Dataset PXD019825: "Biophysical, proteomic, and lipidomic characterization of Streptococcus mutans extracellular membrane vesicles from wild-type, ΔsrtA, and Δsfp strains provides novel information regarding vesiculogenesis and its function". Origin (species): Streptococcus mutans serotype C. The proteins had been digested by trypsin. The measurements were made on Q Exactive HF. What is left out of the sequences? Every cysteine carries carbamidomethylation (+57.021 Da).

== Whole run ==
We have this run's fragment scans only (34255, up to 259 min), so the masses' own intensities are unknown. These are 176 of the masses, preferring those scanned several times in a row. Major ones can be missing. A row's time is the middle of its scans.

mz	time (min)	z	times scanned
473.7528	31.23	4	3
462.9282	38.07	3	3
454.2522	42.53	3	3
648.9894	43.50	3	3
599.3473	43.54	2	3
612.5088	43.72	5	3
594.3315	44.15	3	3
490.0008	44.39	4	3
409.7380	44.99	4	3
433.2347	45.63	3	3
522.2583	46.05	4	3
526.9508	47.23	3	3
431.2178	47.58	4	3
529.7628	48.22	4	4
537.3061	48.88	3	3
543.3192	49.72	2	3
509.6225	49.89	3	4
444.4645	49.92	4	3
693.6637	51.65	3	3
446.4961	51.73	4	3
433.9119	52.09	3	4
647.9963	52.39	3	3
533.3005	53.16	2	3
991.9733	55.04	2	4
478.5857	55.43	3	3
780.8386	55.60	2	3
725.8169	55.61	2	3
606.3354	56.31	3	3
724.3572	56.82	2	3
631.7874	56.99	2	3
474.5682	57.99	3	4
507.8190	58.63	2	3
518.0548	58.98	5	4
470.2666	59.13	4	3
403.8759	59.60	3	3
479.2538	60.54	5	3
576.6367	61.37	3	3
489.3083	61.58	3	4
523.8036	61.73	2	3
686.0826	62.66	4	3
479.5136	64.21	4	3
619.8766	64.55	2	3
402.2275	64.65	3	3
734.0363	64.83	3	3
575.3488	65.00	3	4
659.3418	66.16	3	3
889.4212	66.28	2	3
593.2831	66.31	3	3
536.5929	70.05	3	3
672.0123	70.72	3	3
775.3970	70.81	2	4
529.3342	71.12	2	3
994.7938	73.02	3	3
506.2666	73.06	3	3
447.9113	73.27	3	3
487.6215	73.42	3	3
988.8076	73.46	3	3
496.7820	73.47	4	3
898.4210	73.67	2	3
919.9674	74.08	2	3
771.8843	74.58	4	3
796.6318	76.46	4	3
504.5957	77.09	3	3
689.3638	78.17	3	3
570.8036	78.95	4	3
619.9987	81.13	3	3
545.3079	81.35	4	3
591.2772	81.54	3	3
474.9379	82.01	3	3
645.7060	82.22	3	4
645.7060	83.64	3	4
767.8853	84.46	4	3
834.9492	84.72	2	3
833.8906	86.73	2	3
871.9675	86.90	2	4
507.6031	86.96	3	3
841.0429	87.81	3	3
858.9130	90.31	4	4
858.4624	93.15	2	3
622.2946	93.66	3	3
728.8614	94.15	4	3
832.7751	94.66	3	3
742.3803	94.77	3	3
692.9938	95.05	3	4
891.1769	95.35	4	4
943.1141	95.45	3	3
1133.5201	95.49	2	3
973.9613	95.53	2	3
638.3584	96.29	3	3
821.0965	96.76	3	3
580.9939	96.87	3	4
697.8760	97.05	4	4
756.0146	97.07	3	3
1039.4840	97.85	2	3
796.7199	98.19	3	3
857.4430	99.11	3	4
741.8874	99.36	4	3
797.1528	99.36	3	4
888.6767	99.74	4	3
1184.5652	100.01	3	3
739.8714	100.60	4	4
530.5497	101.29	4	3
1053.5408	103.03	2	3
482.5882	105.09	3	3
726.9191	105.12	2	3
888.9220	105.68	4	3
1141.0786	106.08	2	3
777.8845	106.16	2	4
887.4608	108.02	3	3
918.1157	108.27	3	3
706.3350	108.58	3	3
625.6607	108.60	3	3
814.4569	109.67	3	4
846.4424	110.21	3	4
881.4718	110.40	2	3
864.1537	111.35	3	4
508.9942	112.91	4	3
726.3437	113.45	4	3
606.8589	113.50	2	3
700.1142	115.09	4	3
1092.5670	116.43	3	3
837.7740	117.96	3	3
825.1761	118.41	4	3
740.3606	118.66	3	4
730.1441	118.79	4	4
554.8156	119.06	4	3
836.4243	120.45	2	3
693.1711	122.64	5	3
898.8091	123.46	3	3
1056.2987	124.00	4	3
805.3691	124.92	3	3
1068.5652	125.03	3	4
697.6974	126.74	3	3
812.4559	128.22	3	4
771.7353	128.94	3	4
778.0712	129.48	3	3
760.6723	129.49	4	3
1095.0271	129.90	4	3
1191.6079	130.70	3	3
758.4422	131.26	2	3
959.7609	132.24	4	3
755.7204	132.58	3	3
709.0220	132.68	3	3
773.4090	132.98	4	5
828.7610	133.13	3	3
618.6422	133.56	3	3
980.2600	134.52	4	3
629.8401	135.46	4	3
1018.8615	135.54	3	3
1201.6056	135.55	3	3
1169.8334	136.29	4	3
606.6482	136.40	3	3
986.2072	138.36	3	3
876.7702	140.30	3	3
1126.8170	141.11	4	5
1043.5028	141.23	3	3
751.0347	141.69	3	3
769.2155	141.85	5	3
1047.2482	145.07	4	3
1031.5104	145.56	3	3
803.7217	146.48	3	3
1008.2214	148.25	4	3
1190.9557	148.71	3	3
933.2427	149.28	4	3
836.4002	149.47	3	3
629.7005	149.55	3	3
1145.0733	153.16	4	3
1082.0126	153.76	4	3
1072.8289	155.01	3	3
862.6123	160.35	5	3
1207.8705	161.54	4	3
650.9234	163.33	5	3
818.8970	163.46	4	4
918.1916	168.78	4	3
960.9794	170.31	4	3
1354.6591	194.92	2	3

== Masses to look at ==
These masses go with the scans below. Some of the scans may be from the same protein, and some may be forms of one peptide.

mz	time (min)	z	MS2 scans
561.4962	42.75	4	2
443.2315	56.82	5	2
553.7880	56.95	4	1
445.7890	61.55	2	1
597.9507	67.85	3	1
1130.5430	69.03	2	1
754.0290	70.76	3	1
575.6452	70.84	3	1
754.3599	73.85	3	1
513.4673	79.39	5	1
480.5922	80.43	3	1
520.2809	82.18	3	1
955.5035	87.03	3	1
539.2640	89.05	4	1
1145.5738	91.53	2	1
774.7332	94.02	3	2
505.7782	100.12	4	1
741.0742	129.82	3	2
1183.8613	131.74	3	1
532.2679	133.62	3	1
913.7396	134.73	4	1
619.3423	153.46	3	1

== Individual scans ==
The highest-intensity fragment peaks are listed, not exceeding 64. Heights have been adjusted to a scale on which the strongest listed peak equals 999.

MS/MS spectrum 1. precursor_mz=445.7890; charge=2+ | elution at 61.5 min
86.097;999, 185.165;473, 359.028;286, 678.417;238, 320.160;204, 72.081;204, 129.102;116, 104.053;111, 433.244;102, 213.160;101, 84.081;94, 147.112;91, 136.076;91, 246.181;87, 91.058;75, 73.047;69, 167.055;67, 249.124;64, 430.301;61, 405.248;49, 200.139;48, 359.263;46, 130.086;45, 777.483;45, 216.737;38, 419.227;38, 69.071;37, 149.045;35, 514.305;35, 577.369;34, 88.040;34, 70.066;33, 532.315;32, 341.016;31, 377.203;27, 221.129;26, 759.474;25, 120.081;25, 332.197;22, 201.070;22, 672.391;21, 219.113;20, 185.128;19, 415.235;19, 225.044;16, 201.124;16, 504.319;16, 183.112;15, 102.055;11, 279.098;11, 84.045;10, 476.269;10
Leading candidate: IVTFALVK
Reliability: 99%
Alternative assignments: none close
Labelled peaks:
147.112  y1
246.181  y2
359.263  y3
430.301  y4
577.369  y5
678.417  y6
777.483  y7
213.160  b2
532.315  b5
129.102  y1-H2O
130.086  y1-NH3
759.474  y7-H2O
514.305  b5-H2O
185.165  a2
504.319  a5
183.112  internal VT-H2O
185.128  internal AL
201.124  internal VT
219.113  internal FA
221.129  internal TF-CO
249.124  internal TF
320.160  internal TFA
332.197  internal FAL
419.227  internal VTFA
433.244  internal TFAL
72.081  immonium V
84.081  immonium K-NH3
86.097  immonium L/I
120.081  immonium F

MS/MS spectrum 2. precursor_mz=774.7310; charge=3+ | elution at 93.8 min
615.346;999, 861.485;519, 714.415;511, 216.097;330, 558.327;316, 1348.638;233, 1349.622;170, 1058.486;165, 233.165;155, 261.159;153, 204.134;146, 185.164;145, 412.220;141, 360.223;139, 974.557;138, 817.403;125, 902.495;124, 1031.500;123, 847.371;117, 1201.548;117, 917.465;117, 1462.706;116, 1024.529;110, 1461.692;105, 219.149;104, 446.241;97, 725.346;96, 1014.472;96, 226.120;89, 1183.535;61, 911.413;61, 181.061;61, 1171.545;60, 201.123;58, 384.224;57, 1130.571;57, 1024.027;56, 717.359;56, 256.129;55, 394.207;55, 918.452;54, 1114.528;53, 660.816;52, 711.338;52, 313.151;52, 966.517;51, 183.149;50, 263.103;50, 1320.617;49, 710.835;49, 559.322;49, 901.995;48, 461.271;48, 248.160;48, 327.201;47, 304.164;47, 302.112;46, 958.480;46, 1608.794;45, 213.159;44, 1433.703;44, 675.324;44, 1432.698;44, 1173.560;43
Leading candidate: AGFDEGNRPIGSFLFVGPTGVGK
Reliability: 99%
Alternative assignments: none close
Labelled peaks:
204.134  y2
360.223  y4
461.271  y5
558.327  y6
615.346  y7
714.415  y8
861.485  y9
974.557  y10
901.995  y18^2+
966.517  y19^2+
1024.027  y20^2+
847.371  b8
1114.528  b11
1201.548  b12
1348.638  b13
1461.692  b14
1608.794  b15
1183.535  b12-H2O
1173.560  a12
233.165  internal FL-CO
256.129  internal GPT
261.159  internal FL
263.103  internal FD
304.164  internal FVG
313.151  internal GPTG
412.220  internal PTGVG
1024.529  y20^2+ isotope
1462.706  b14 isotope

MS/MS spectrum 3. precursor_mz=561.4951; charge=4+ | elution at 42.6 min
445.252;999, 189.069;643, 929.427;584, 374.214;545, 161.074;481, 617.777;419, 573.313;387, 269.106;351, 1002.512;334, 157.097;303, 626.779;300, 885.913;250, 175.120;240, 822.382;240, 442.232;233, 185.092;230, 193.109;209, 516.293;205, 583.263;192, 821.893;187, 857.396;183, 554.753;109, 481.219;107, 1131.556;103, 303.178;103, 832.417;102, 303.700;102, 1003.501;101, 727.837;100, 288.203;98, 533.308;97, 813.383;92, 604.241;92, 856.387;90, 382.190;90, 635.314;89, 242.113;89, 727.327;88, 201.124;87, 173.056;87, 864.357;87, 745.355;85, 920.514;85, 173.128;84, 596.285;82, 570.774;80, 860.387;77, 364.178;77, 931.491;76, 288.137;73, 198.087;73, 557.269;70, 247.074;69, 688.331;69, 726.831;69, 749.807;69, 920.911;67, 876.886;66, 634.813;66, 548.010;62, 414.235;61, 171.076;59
Leading candidate: HMLVDGHGNFGSMDGDGAAAQR
Reliability: 90%
Alternative assignments: none close
Labelled peaks:
175.120  y1
303.178  y2
374.214  y3
445.252  y4
516.293  y5
573.313  y6
688.331  y7
745.355  y8
860.387  y9
269.106  b2
382.190  b3
596.285  b5
481.219  b9^2+
554.753  b10^2+
583.263  b11^2+
626.779  b12^2+
749.807  b14^2+
864.357  b17^2+
364.178  b3-H2O
617.777  b12-H2O^2+
173.056  internal DG
247.074  internal MD

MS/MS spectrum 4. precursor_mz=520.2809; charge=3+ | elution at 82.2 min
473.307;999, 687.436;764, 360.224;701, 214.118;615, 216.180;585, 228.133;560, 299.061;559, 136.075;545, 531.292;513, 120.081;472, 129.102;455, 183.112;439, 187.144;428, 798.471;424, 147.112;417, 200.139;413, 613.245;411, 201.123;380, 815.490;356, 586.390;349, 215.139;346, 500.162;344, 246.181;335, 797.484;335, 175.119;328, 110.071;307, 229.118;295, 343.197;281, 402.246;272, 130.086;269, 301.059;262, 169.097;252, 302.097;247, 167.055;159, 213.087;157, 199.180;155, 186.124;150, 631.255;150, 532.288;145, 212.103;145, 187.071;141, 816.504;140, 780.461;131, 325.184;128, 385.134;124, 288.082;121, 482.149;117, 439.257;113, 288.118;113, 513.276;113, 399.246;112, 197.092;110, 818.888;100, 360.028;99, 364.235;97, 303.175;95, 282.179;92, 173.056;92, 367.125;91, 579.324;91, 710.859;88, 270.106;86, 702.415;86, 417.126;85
Leading candidate: LDDGETIQTIINVK
Reliability: 99%
Alternative assignments: none close
Labelled peaks:
147.112  y1
246.181  y2
360.224  y3
473.307  y4
586.390  y5
687.436  y6
815.490  y7
229.118  b2
631.255  b6
129.102  y1-H2O
130.086  y1-NH3
343.197  y3-NH3
797.484  y7-H2O
798.471  y7-NH3
399.246  y7-H2O^2+
613.245  b6-H2O
201.123  a2
270.106  internal GET-H2O
288.082  internal DDG
288.118  internal GET
302.097  internal DGE
417.126  internal DDGE

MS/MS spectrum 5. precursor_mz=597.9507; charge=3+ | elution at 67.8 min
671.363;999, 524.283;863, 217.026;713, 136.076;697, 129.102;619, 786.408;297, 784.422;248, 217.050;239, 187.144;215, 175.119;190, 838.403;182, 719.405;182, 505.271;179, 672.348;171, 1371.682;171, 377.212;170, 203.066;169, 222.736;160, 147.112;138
Leading candidate: SDDFHDKYLFFTTR
Reliability: 90%
Alternative assignments: none close
Labelled peaks:
175.119  y1
377.212  y3
524.283  y4
784.422  y6
203.066  b2
136.076  immonium Y

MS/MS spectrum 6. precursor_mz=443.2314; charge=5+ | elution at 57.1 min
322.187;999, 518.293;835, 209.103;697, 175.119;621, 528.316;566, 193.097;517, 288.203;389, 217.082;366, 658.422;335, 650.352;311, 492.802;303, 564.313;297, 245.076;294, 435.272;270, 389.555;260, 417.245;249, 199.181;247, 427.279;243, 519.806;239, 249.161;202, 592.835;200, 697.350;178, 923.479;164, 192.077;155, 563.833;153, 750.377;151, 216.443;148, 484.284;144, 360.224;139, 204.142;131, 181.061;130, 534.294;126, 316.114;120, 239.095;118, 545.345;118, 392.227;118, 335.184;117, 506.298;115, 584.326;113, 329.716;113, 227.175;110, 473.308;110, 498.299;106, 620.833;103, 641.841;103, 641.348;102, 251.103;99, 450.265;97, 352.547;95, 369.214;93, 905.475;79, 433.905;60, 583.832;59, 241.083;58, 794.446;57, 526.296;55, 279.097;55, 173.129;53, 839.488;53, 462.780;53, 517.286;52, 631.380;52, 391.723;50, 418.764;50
Leading candidate: AHLIEEGYDEAMGVRPLRR
Reliability: 99%
Alternative assignments: none close
Labelled peaks:
175.119  y1
427.279  y7^2+
492.802  y8^2+
528.316  y9^2+
352.547  y9^3+
592.835  y10^2+
650.352  y11^2+
433.905  y11^3+
209.103  b2
322.187  b3
435.272  b4
564.313  b5
750.377  b7
418.764  y7-NH3^2+
484.284  y8-NH3^2+
519.806  y9-NH3^2+
583.832  y10-H2O^2+
584.326  y10-NH3^2+
641.348  y11-H2O^2+
641.841  y11-NH3^2+
199.181  internal LI-CO
217.082  internal DE-CO
227.175  internal LI
245.076  internal DE
251.103  internal YD-CO
279.097  internal YD
316.114  internal EEG

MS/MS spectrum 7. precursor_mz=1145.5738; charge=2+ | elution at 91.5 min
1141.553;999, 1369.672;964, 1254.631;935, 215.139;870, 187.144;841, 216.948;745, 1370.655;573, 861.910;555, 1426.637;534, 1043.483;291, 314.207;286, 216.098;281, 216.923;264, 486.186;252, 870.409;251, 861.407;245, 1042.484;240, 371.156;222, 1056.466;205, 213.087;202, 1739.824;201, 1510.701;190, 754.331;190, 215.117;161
Leading candidate: no reliable match

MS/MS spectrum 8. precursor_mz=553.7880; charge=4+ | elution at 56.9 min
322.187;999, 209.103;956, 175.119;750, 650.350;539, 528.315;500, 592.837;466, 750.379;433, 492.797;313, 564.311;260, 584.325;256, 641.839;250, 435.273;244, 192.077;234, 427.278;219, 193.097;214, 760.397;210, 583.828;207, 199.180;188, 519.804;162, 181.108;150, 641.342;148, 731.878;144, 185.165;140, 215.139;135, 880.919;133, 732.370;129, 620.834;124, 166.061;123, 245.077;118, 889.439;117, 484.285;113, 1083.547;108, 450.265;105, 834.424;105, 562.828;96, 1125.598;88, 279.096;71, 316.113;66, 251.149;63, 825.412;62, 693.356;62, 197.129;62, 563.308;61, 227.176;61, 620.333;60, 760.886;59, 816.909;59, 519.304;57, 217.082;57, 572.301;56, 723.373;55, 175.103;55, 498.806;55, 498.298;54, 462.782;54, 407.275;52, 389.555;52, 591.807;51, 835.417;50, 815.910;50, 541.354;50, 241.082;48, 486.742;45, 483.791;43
Same neutral mass as scan 6, in a different charge state and at about the same time. Recurring here: scan 6's b5, b7, y1, y7^2+, y8^2+, y9^2+, y10^2+ and y11^2+.
Leading candidate: AHLIEEGYDEAMGVRPLRR
Reliability: 99%
Alternative assignments: none close
Labelled peaks:
175.119  y1
541.354  y4
427.278  y7^2+
492.797  y8^2+
528.315  y9^2+
592.837  y10^2+
650.350  y11^2+
731.878  y12^2+
760.397  y13^2+
889.439  y15^2+
209.103  b2
322.187  b3
435.273  b4
564.311  b5
693.356  b6
750.379  b7
484.285  y8-NH3^2+
519.804  y9-NH3^2+
583.828  y10-H2O^2+
584.325  y10-NH3^2+
641.342  y11-H2O^2+
641.839  y11-NH3^2+
723.373  y12-NH3^2+
815.910  y14-H2O^2+
880.919  y15-NH3^2+
732.370  b7-H2O
181.108  a2
407.275  a4
199.180  internal LI-CO
217.082  internal DE-CO
227.176  internal LI
245.077  internal DE
251.149  internal HL
279.096  internal YD
316.113  internal EEG

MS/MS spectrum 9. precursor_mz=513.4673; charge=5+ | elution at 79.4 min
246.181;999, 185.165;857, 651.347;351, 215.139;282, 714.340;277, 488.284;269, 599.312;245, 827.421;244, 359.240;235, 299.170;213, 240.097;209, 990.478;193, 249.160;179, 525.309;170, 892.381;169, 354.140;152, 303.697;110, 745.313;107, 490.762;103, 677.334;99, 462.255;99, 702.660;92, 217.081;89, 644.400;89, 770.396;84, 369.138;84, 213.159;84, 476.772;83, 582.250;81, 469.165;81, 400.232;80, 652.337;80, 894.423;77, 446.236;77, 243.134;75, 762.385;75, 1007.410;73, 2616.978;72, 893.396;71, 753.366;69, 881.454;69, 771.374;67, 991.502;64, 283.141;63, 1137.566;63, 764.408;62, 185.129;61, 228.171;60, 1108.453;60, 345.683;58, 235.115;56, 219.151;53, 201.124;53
Leading candidate: VIEQEIRDKVTDFYLDHTDVK
Reliability: 90%
Alternative assignments: none close
Labelled peaks:
246.181  y2
462.255  y4
714.340  y6
827.421  y7
990.478  y8
1137.566  y9
213.159  b2
228.171  y2-H2O
185.165  a2
354.140  internal DHT
400.232  internal RDK
469.165  internal DHTD

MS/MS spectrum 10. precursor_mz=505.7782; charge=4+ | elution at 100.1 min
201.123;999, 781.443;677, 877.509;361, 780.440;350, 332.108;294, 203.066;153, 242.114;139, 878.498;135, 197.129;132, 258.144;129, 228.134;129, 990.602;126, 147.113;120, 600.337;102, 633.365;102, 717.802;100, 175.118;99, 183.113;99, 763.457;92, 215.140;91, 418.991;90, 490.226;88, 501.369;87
Leading candidate: STAINLVSDEINFDILKK
Reliability: 90%
Alternative assignments: none close
Labelled peaks:
147.113  y1
501.369  y4
763.457  y6
877.509  y7
990.602  y8
600.337  b6
242.114  b3-H2O
332.108  internal SDE
490.226  internal INFD

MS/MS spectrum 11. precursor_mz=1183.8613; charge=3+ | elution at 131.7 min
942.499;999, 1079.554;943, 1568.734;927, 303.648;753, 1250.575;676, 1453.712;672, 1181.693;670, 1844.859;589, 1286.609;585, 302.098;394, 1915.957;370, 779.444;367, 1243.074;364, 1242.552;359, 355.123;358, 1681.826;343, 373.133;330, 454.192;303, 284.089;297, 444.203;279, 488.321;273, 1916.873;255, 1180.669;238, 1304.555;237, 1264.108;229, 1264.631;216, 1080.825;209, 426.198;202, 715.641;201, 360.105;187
Leading candidate: EGDAVDDEFAPNMNQAYIDCTLHYYQSLLR picked at isotope +1
Reliability: 80%
Alternative assignments: none close
Labelled peaks:
488.321  y4
779.444  y6
942.499  y7
1079.554  y8
1453.712  y11
1568.734  y12
1681.826  y13
1844.859  y14
1915.957  y15
1250.575  y20^2+
302.098  b3
373.133  b4
284.089  b3-H2O
355.123  b4-H2O
454.192  b5-H2O

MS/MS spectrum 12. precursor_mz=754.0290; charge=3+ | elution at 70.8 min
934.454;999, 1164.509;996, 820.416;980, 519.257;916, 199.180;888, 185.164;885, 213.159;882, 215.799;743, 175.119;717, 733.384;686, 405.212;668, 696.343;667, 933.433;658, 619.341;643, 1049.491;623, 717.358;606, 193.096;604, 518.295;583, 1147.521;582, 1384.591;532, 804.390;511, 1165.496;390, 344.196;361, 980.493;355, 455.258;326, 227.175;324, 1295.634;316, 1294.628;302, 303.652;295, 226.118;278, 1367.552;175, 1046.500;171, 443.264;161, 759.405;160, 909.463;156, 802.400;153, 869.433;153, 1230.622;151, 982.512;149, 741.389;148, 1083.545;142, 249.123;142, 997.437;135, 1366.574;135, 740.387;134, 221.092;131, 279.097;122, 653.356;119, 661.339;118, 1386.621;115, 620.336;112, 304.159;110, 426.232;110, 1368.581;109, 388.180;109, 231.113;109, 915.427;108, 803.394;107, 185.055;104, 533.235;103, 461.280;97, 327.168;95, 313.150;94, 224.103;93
Leading candidate: LIGTTAGYVGYDDNSNTLTER
Reliability: 99%
Alternative assignments: none close
Labelled peaks:
175.119  y1
304.159  y2
405.212  y3
518.295  y4
619.341  y5
733.384  y6
820.416  y7
934.454  y8
1049.491  y9
1164.509  y10
1384.591  y12
227.175  b2
388.180  y3-NH3
802.400  y7-H2O
803.394  y7-NH3
1366.574  y12-H2O
1367.552  y12-NH3
759.405  b8-H2O
199.180  a2
193.096  internal GY-CO
221.092  internal GY
279.097  internal YD
Looks chimeric with: VIFTLESPTPQM(+15.99)K/2 at m/z 753.90, with b2 213.159, y4 519.257, y6 717.358, y7 804.390, y8 933.433, y11 1294.628

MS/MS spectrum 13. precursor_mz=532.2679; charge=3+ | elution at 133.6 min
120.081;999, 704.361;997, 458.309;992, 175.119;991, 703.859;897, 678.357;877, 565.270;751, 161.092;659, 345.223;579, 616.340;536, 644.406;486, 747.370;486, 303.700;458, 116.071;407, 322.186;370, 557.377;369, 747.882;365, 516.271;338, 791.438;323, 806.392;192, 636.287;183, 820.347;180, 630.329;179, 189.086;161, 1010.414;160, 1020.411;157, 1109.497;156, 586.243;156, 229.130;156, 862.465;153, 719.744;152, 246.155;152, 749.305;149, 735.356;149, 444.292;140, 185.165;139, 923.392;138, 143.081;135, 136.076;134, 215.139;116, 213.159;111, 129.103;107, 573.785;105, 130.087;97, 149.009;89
Leading candidate: TSFIDYAMSVIVAR with a sodium ion in place of a proton (+21.982 Da); the site is not settled
Reliability: 90%
Alternative assignments: none close
Labelled peaks:
175.119  y1
246.155  y2
345.223  y3
458.309  y4
557.377  y5
644.406  y6
573.785  y10^2+
630.329  y11^2+
703.859  y12^2+
747.370  y13^2+
189.086  b2
586.243  b5
749.305  b6
820.347  b7
229.130  y2-NH3
565.270  y10-NH3^2+
1020.411  b9-H2O
161.092  a2
185.165  internal VI-CO
213.159  internal VI
120.081  immonium F
136.076  immonium Y
704.361  y12^2+ isotope

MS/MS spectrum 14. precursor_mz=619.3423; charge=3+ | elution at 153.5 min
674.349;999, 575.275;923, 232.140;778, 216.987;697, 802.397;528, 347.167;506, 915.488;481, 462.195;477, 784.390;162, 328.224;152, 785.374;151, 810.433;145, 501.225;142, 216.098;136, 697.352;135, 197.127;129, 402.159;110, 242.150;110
Leading candidate: ADSQVITLLLQVLDDGR
Reliability: 99%
Alternative assignments: none close
Labelled peaks:
232.140  y2
347.167  y3
462.195  y4
575.275  y5
674.349  y6
802.397  y7
915.488  y8
402.159  b4
501.225  b5
784.390  y7-H2O
785.374  y7-NH3
697.352  b7-H2O
810.433  b8-H2O
216.098  internal SQ
242.150  internal LQ
328.224  internal ITL

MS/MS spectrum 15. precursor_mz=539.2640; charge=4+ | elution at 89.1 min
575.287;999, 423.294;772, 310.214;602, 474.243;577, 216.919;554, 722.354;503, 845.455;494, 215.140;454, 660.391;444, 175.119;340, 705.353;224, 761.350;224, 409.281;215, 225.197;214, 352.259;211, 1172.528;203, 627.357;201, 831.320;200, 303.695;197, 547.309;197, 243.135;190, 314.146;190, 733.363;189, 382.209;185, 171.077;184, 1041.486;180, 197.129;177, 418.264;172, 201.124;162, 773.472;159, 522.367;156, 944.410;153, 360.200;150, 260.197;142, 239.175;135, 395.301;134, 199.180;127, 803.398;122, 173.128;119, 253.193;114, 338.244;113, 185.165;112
Leading candidate: ELVSTSTHDAMLFFTNQGR
Reliability: 90%
Alternative assignments: none close
Labelled peaks:
175.119  y1
360.200  y3
474.243  y4
575.287  y5
722.354  y6
243.135  b2
1041.486  b10
1172.528  b11
215.140  a2

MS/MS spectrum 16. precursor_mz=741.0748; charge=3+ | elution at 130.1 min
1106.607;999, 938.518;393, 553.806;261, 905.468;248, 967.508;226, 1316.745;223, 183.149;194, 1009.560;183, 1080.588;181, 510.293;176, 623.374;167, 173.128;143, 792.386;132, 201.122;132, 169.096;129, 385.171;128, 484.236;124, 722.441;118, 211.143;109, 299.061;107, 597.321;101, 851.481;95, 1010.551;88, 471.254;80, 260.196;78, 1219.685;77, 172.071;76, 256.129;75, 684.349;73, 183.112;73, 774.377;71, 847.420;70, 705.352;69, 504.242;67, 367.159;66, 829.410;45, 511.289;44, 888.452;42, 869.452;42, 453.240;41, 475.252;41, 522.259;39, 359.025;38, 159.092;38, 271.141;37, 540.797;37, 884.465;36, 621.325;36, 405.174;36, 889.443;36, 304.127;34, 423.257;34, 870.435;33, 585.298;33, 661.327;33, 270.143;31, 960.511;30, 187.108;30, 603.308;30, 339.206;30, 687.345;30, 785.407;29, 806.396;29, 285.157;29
Leading candidate: VTSFSVGNLPLPASEVLSYIK
Reliability: 99%
Alternative assignments: none close
Labelled peaks:
260.196  y2
423.257  y3
510.293  y4
623.374  y5
722.441  y6
851.481  y7
938.518  y8
1009.560  y9
1106.607  y10
553.806  y10^2+
1219.685  y11
1316.745  y12
201.122  b2
522.259  b5
621.325  b6
792.386  b8
905.468  b9
183.112  b2-H2O
270.143  b3-H2O
504.242  b5-H2O
603.308  b6-H2O
774.377  b8-H2O
888.452  b9-NH3
173.128  a2
169.096  internal PA
172.071  internal GN
183.149  internal LP-CO
187.108  internal SV
211.143  internal LP
256.129  internal PAS
271.141  internal VGN
285.157  internal GNL
385.171  internal PASE
484.236  internal PASEV
597.321  internal PASEVL

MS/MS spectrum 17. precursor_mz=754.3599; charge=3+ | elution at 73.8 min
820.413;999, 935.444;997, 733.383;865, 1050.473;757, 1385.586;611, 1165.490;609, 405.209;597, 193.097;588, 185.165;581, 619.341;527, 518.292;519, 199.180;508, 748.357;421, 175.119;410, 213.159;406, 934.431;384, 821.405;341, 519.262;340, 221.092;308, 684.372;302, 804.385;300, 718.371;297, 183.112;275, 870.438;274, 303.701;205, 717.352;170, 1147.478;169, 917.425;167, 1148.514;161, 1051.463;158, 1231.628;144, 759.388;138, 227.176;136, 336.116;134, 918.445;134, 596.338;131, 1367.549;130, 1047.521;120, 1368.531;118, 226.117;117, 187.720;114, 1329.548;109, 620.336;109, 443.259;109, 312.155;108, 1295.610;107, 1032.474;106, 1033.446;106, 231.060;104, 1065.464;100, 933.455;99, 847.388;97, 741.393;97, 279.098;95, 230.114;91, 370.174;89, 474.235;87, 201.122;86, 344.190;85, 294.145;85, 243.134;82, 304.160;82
Relative to scan 12, the neutral mass is about 0.99 Da heavier. Shared peaks include scan 12's b2, y1, y2, y3, y4, y5, y6 and y7. Moved by the same mass: that scan's y8 to 935.444, y9 to 1050.473, y10 to 1165.490, y12 to 1385.586.
Leading candidate: LIGTTAGYVGYDDN(+0.98)SNTLTER
Reliability: 95%
Alternative assignments: none close
Labelled peaks:
175.119  y1
304.160  y2
405.209  y3
518.292  y4
619.341  y5
733.383  y6
820.413  y7
935.444  y8
1050.473  y9
1165.490  y10
1385.586  y12
227.176  b2
917.425  y8-H2O
1032.474  y9-H2O
1033.446  y9-NH3
1147.478  y10-H2O
596.338  b7-H2O
199.180  a2
748.357  parent-H2O^3+
193.097  internal GY-CO
221.092  internal GY
230.114  internal TAG
231.060  internal DD
279.098  internal YD
336.116  internal GYD

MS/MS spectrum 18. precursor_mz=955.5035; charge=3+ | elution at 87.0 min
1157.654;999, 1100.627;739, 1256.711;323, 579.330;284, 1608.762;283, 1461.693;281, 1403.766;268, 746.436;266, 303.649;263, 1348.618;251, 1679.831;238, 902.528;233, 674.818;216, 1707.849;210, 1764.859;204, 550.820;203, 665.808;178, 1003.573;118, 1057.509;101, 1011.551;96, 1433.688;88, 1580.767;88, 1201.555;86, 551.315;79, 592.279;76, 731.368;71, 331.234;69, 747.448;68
Compared with scan 2, this peptide measures about 542.32 Da heavier. The peaks in common include that scan's b12, b13, b14 and b15. Moved by the same mass: that scan's y2 to 746.436 (y7 here), y4 to 902.528 (y9 here), y5 to 1003.573 (y10 here), y6 to 1100.627 (y11 here), y7 to 1157.654 (y12 here).
Leading candidate: AGFDEGNRPIGSFLFVGPTGVGKTELAK
Reliability: 90%
Alternative assignments: none close
Labelled peaks:
331.234  y3
746.436  y7
902.528  y9
1003.573  y10
1100.627  y11
550.820  y11^2+
1157.654  y12
579.330  y12^2+
1256.711  y13
1403.766  y14
1057.509  b10
1201.555  b12
1348.618  b13
674.818  b13^2+
1461.693  b14
731.368  b14^2+
1608.762  b15
1707.849  b16
1764.859  b17
592.279  b12-H2O^2+
665.808  b13-H2O^2+

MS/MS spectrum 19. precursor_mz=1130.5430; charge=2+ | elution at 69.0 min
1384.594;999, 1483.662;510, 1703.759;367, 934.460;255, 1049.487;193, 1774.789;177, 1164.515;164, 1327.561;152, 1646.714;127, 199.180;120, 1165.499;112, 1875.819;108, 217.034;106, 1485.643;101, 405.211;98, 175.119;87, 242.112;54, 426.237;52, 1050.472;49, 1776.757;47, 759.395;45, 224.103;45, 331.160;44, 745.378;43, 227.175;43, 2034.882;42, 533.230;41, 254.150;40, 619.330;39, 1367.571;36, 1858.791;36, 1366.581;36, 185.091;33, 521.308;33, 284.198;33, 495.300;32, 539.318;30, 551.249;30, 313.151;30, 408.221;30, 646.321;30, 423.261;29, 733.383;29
Same neutral mass as scan 12, at another charge, but 2 min earlier. Shared peaks include scan 12's y1, y3, y5, y6, y8, y9, y10 and y12.
Leading candidate: LIGTTAGYVGYDDNSNTLTER
Reliability: 99%
Alternative assignments: none close
Labelled peaks:
175.119  y1
405.211  y3
619.330  y5
733.383  y6
934.460  y8
1049.487  y9
1164.515  y10
1327.561  y11
1384.594  y12
1483.662  y13
1646.714  y14
1703.759  y15
1774.789  y16
1875.819  y17
227.175  b2
284.198  b3
1366.581  y12-H2O
1367.571  y12-NH3
1858.791  y17-NH3
539.318  b6-H2O
759.395  b8-H2O
199.180  a2
331.160  internal GTTA

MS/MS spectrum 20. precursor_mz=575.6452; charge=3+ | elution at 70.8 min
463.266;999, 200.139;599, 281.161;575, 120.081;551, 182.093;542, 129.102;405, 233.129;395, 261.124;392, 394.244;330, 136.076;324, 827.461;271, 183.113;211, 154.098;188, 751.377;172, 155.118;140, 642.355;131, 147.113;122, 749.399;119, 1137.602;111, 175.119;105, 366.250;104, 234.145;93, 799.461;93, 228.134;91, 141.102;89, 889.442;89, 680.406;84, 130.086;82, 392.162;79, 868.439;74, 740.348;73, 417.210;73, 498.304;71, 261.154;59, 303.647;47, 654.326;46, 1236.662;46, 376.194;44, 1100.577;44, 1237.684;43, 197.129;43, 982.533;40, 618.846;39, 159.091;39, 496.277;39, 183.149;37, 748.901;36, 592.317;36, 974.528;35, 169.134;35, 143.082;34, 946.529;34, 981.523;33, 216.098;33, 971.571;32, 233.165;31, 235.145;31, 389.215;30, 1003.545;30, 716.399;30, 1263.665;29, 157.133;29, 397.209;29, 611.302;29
Leading candidate: NLPYVGVLKEDVYSK picked at isotope +1
Reliability: 90%
Alternative assignments: none close
Labelled peaks:
147.113  y1
234.145  y2
397.209  y3
496.277  y4
611.302  y5
740.348  y6
868.439  y7
981.523  y8
1137.602  y10
618.846  y11^2+
748.901  y13^2+
228.134  b2
129.102  y1-H2O
130.086  y1-NH3
200.139  a2
417.210  internal PYVG
136.076  immonium Y
749.399  y13^2+ isotope
982.533  y8 isotope

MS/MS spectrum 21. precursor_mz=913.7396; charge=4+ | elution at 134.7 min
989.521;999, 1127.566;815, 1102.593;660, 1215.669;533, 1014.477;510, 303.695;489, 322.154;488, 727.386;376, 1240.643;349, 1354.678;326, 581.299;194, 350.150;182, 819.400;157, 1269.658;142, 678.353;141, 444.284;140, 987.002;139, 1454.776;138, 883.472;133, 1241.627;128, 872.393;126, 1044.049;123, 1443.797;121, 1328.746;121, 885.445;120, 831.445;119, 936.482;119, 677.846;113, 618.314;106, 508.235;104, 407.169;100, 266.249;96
Leading candidate: ALSLRDNDELINVLLTNGQEDIIIGTHLGYSVR
Reliability: 90%
Alternative assignments: none close
Labelled peaks:
581.299  y5
831.445  y7
989.521  y9
1102.593  y10
1215.669  y11
1328.746  y12
1443.797  y13
936.482  y17^2+
987.002  y18^2+
885.445  b8
1014.477  b9
1127.566  b10
1240.643  b11
1354.678  b12
677.846  b12^2+
727.386  b13^2+
678.353  b12^2+ isotope

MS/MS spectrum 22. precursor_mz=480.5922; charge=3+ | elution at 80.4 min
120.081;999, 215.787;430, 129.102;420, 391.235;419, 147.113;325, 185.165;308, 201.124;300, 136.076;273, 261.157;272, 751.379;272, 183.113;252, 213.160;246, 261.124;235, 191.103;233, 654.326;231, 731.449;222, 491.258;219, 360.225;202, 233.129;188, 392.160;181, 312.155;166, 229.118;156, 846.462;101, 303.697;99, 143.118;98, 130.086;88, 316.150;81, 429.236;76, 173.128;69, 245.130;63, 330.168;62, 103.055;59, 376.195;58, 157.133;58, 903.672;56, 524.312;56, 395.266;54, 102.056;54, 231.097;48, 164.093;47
Leading candidate: IVVTEFPYMVNK
Reliability: 99%
Alternative assignments: none close
Labelled peaks:
147.113  y1
261.157  y2
360.225  y3
491.258  y4
654.326  y5
751.379  y6
376.195  y6^2+
213.160  b2
129.102  y1-H2O
130.086  y1-NH3
395.266  b4-H2O
524.312  b5-H2O
185.165  a2
173.128  internal VT-CO
183.113  internal VT-H2O
201.124  internal VT
231.097  internal TE
233.129  internal PY-CO
245.130  internal FP
261.124  internal PY
312.155  internal VTE-H2O
330.168  internal VTE
429.236  internal VVTE
102.056  immonium E
120.081  immonium F
136.076  immonium Y

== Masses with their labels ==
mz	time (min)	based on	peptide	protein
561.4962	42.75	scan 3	HMLVDGHGNFGSMDGDGAAAQR	gyrA
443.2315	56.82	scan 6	AHLIEEGYDEAMGVRPLRR	clp
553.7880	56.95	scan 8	AHLIEEGYDEAMGVRPLRR	clp
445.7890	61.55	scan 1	IVTFALVK	gyrA
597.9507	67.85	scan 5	SDDFHDKYLFFTTR	gyrA
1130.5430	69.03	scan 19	LIGTTAGYVGYDDNSNTLTER	clp
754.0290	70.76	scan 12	LIGTTAGYVGYDDNSNTLTER	clp
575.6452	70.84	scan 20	NLPYVGVLKEDVYSK picked at isotope +1	hpt
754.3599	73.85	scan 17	LIGTTAGYVGYDDN(+0.98)SNTLTER	clp
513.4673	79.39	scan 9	VIEQEIRDKVTDFYLDHTDVK	clp
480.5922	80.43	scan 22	IVVTEFPYMVNK	gyrA
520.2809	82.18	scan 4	LDDGETIQTIINVK	gyrA
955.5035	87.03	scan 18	AGFDEGNRPIGSFLFVGPTGVGKTELAK	clp
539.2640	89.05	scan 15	ELVSTSTHDAMLFFTNQGR	gyrA
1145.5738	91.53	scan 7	not assigned	-
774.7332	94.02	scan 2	AGFDEGNRPIGSFLFVGPTGVGK	clp
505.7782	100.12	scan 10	STAINLVSDEINFDILKK	YpmS family protein (A0AAX1K0F2)
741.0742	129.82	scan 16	VTSFSVGNLPLPASEVLSYIK	YpmS family protein (A0AAX1K0F2)
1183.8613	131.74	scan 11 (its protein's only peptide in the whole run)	EGDAVDDEFAPNMNQAYIDCTLHYYQSLLR picked at isotope +1 (uncertain)	Alpha/beta hydrolase (A0AAX1K398), if the peptide is right (rests on one peptide)
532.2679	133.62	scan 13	TSFIDYAMSVIVAR, carrying a sodium ion in place of a proton (+21.982 Da) at an undetermined site	gyrA
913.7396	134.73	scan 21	ALSLRDNDELINVLLTNGQEDIIIGTHLGYSVR	gyrA
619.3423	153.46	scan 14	ADSQVITLLLQVLDDGR	clp

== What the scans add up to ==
- Scans 1, 3, 4, 5, 13, 15, 21 and 22: 8 peptides of DNA gyrase subunit A (gyrA, A0A0D6A8N1). These scans cover residues 22-35, 103-124, 261-272, 549-567, 594-621, 643-675 and 803-810 of its 825 residues.
- Scans 2, 6, 8, 9, 12, 14, 17, 18 and 19: 6 peptides of Clp-like ATP-dependent protease, ATP-binding subunit (clp, Q8DUH3). These scans cover residues 437-464, 494-514, 531-547 and 646-685 of its 701 residues.
- Scans 10 and 16: 2 peptides of YpmS family protein (IGS65_005025, A0AAX1K0F2). These scans cover residues 125-145 and 180-197 of its 199 residues.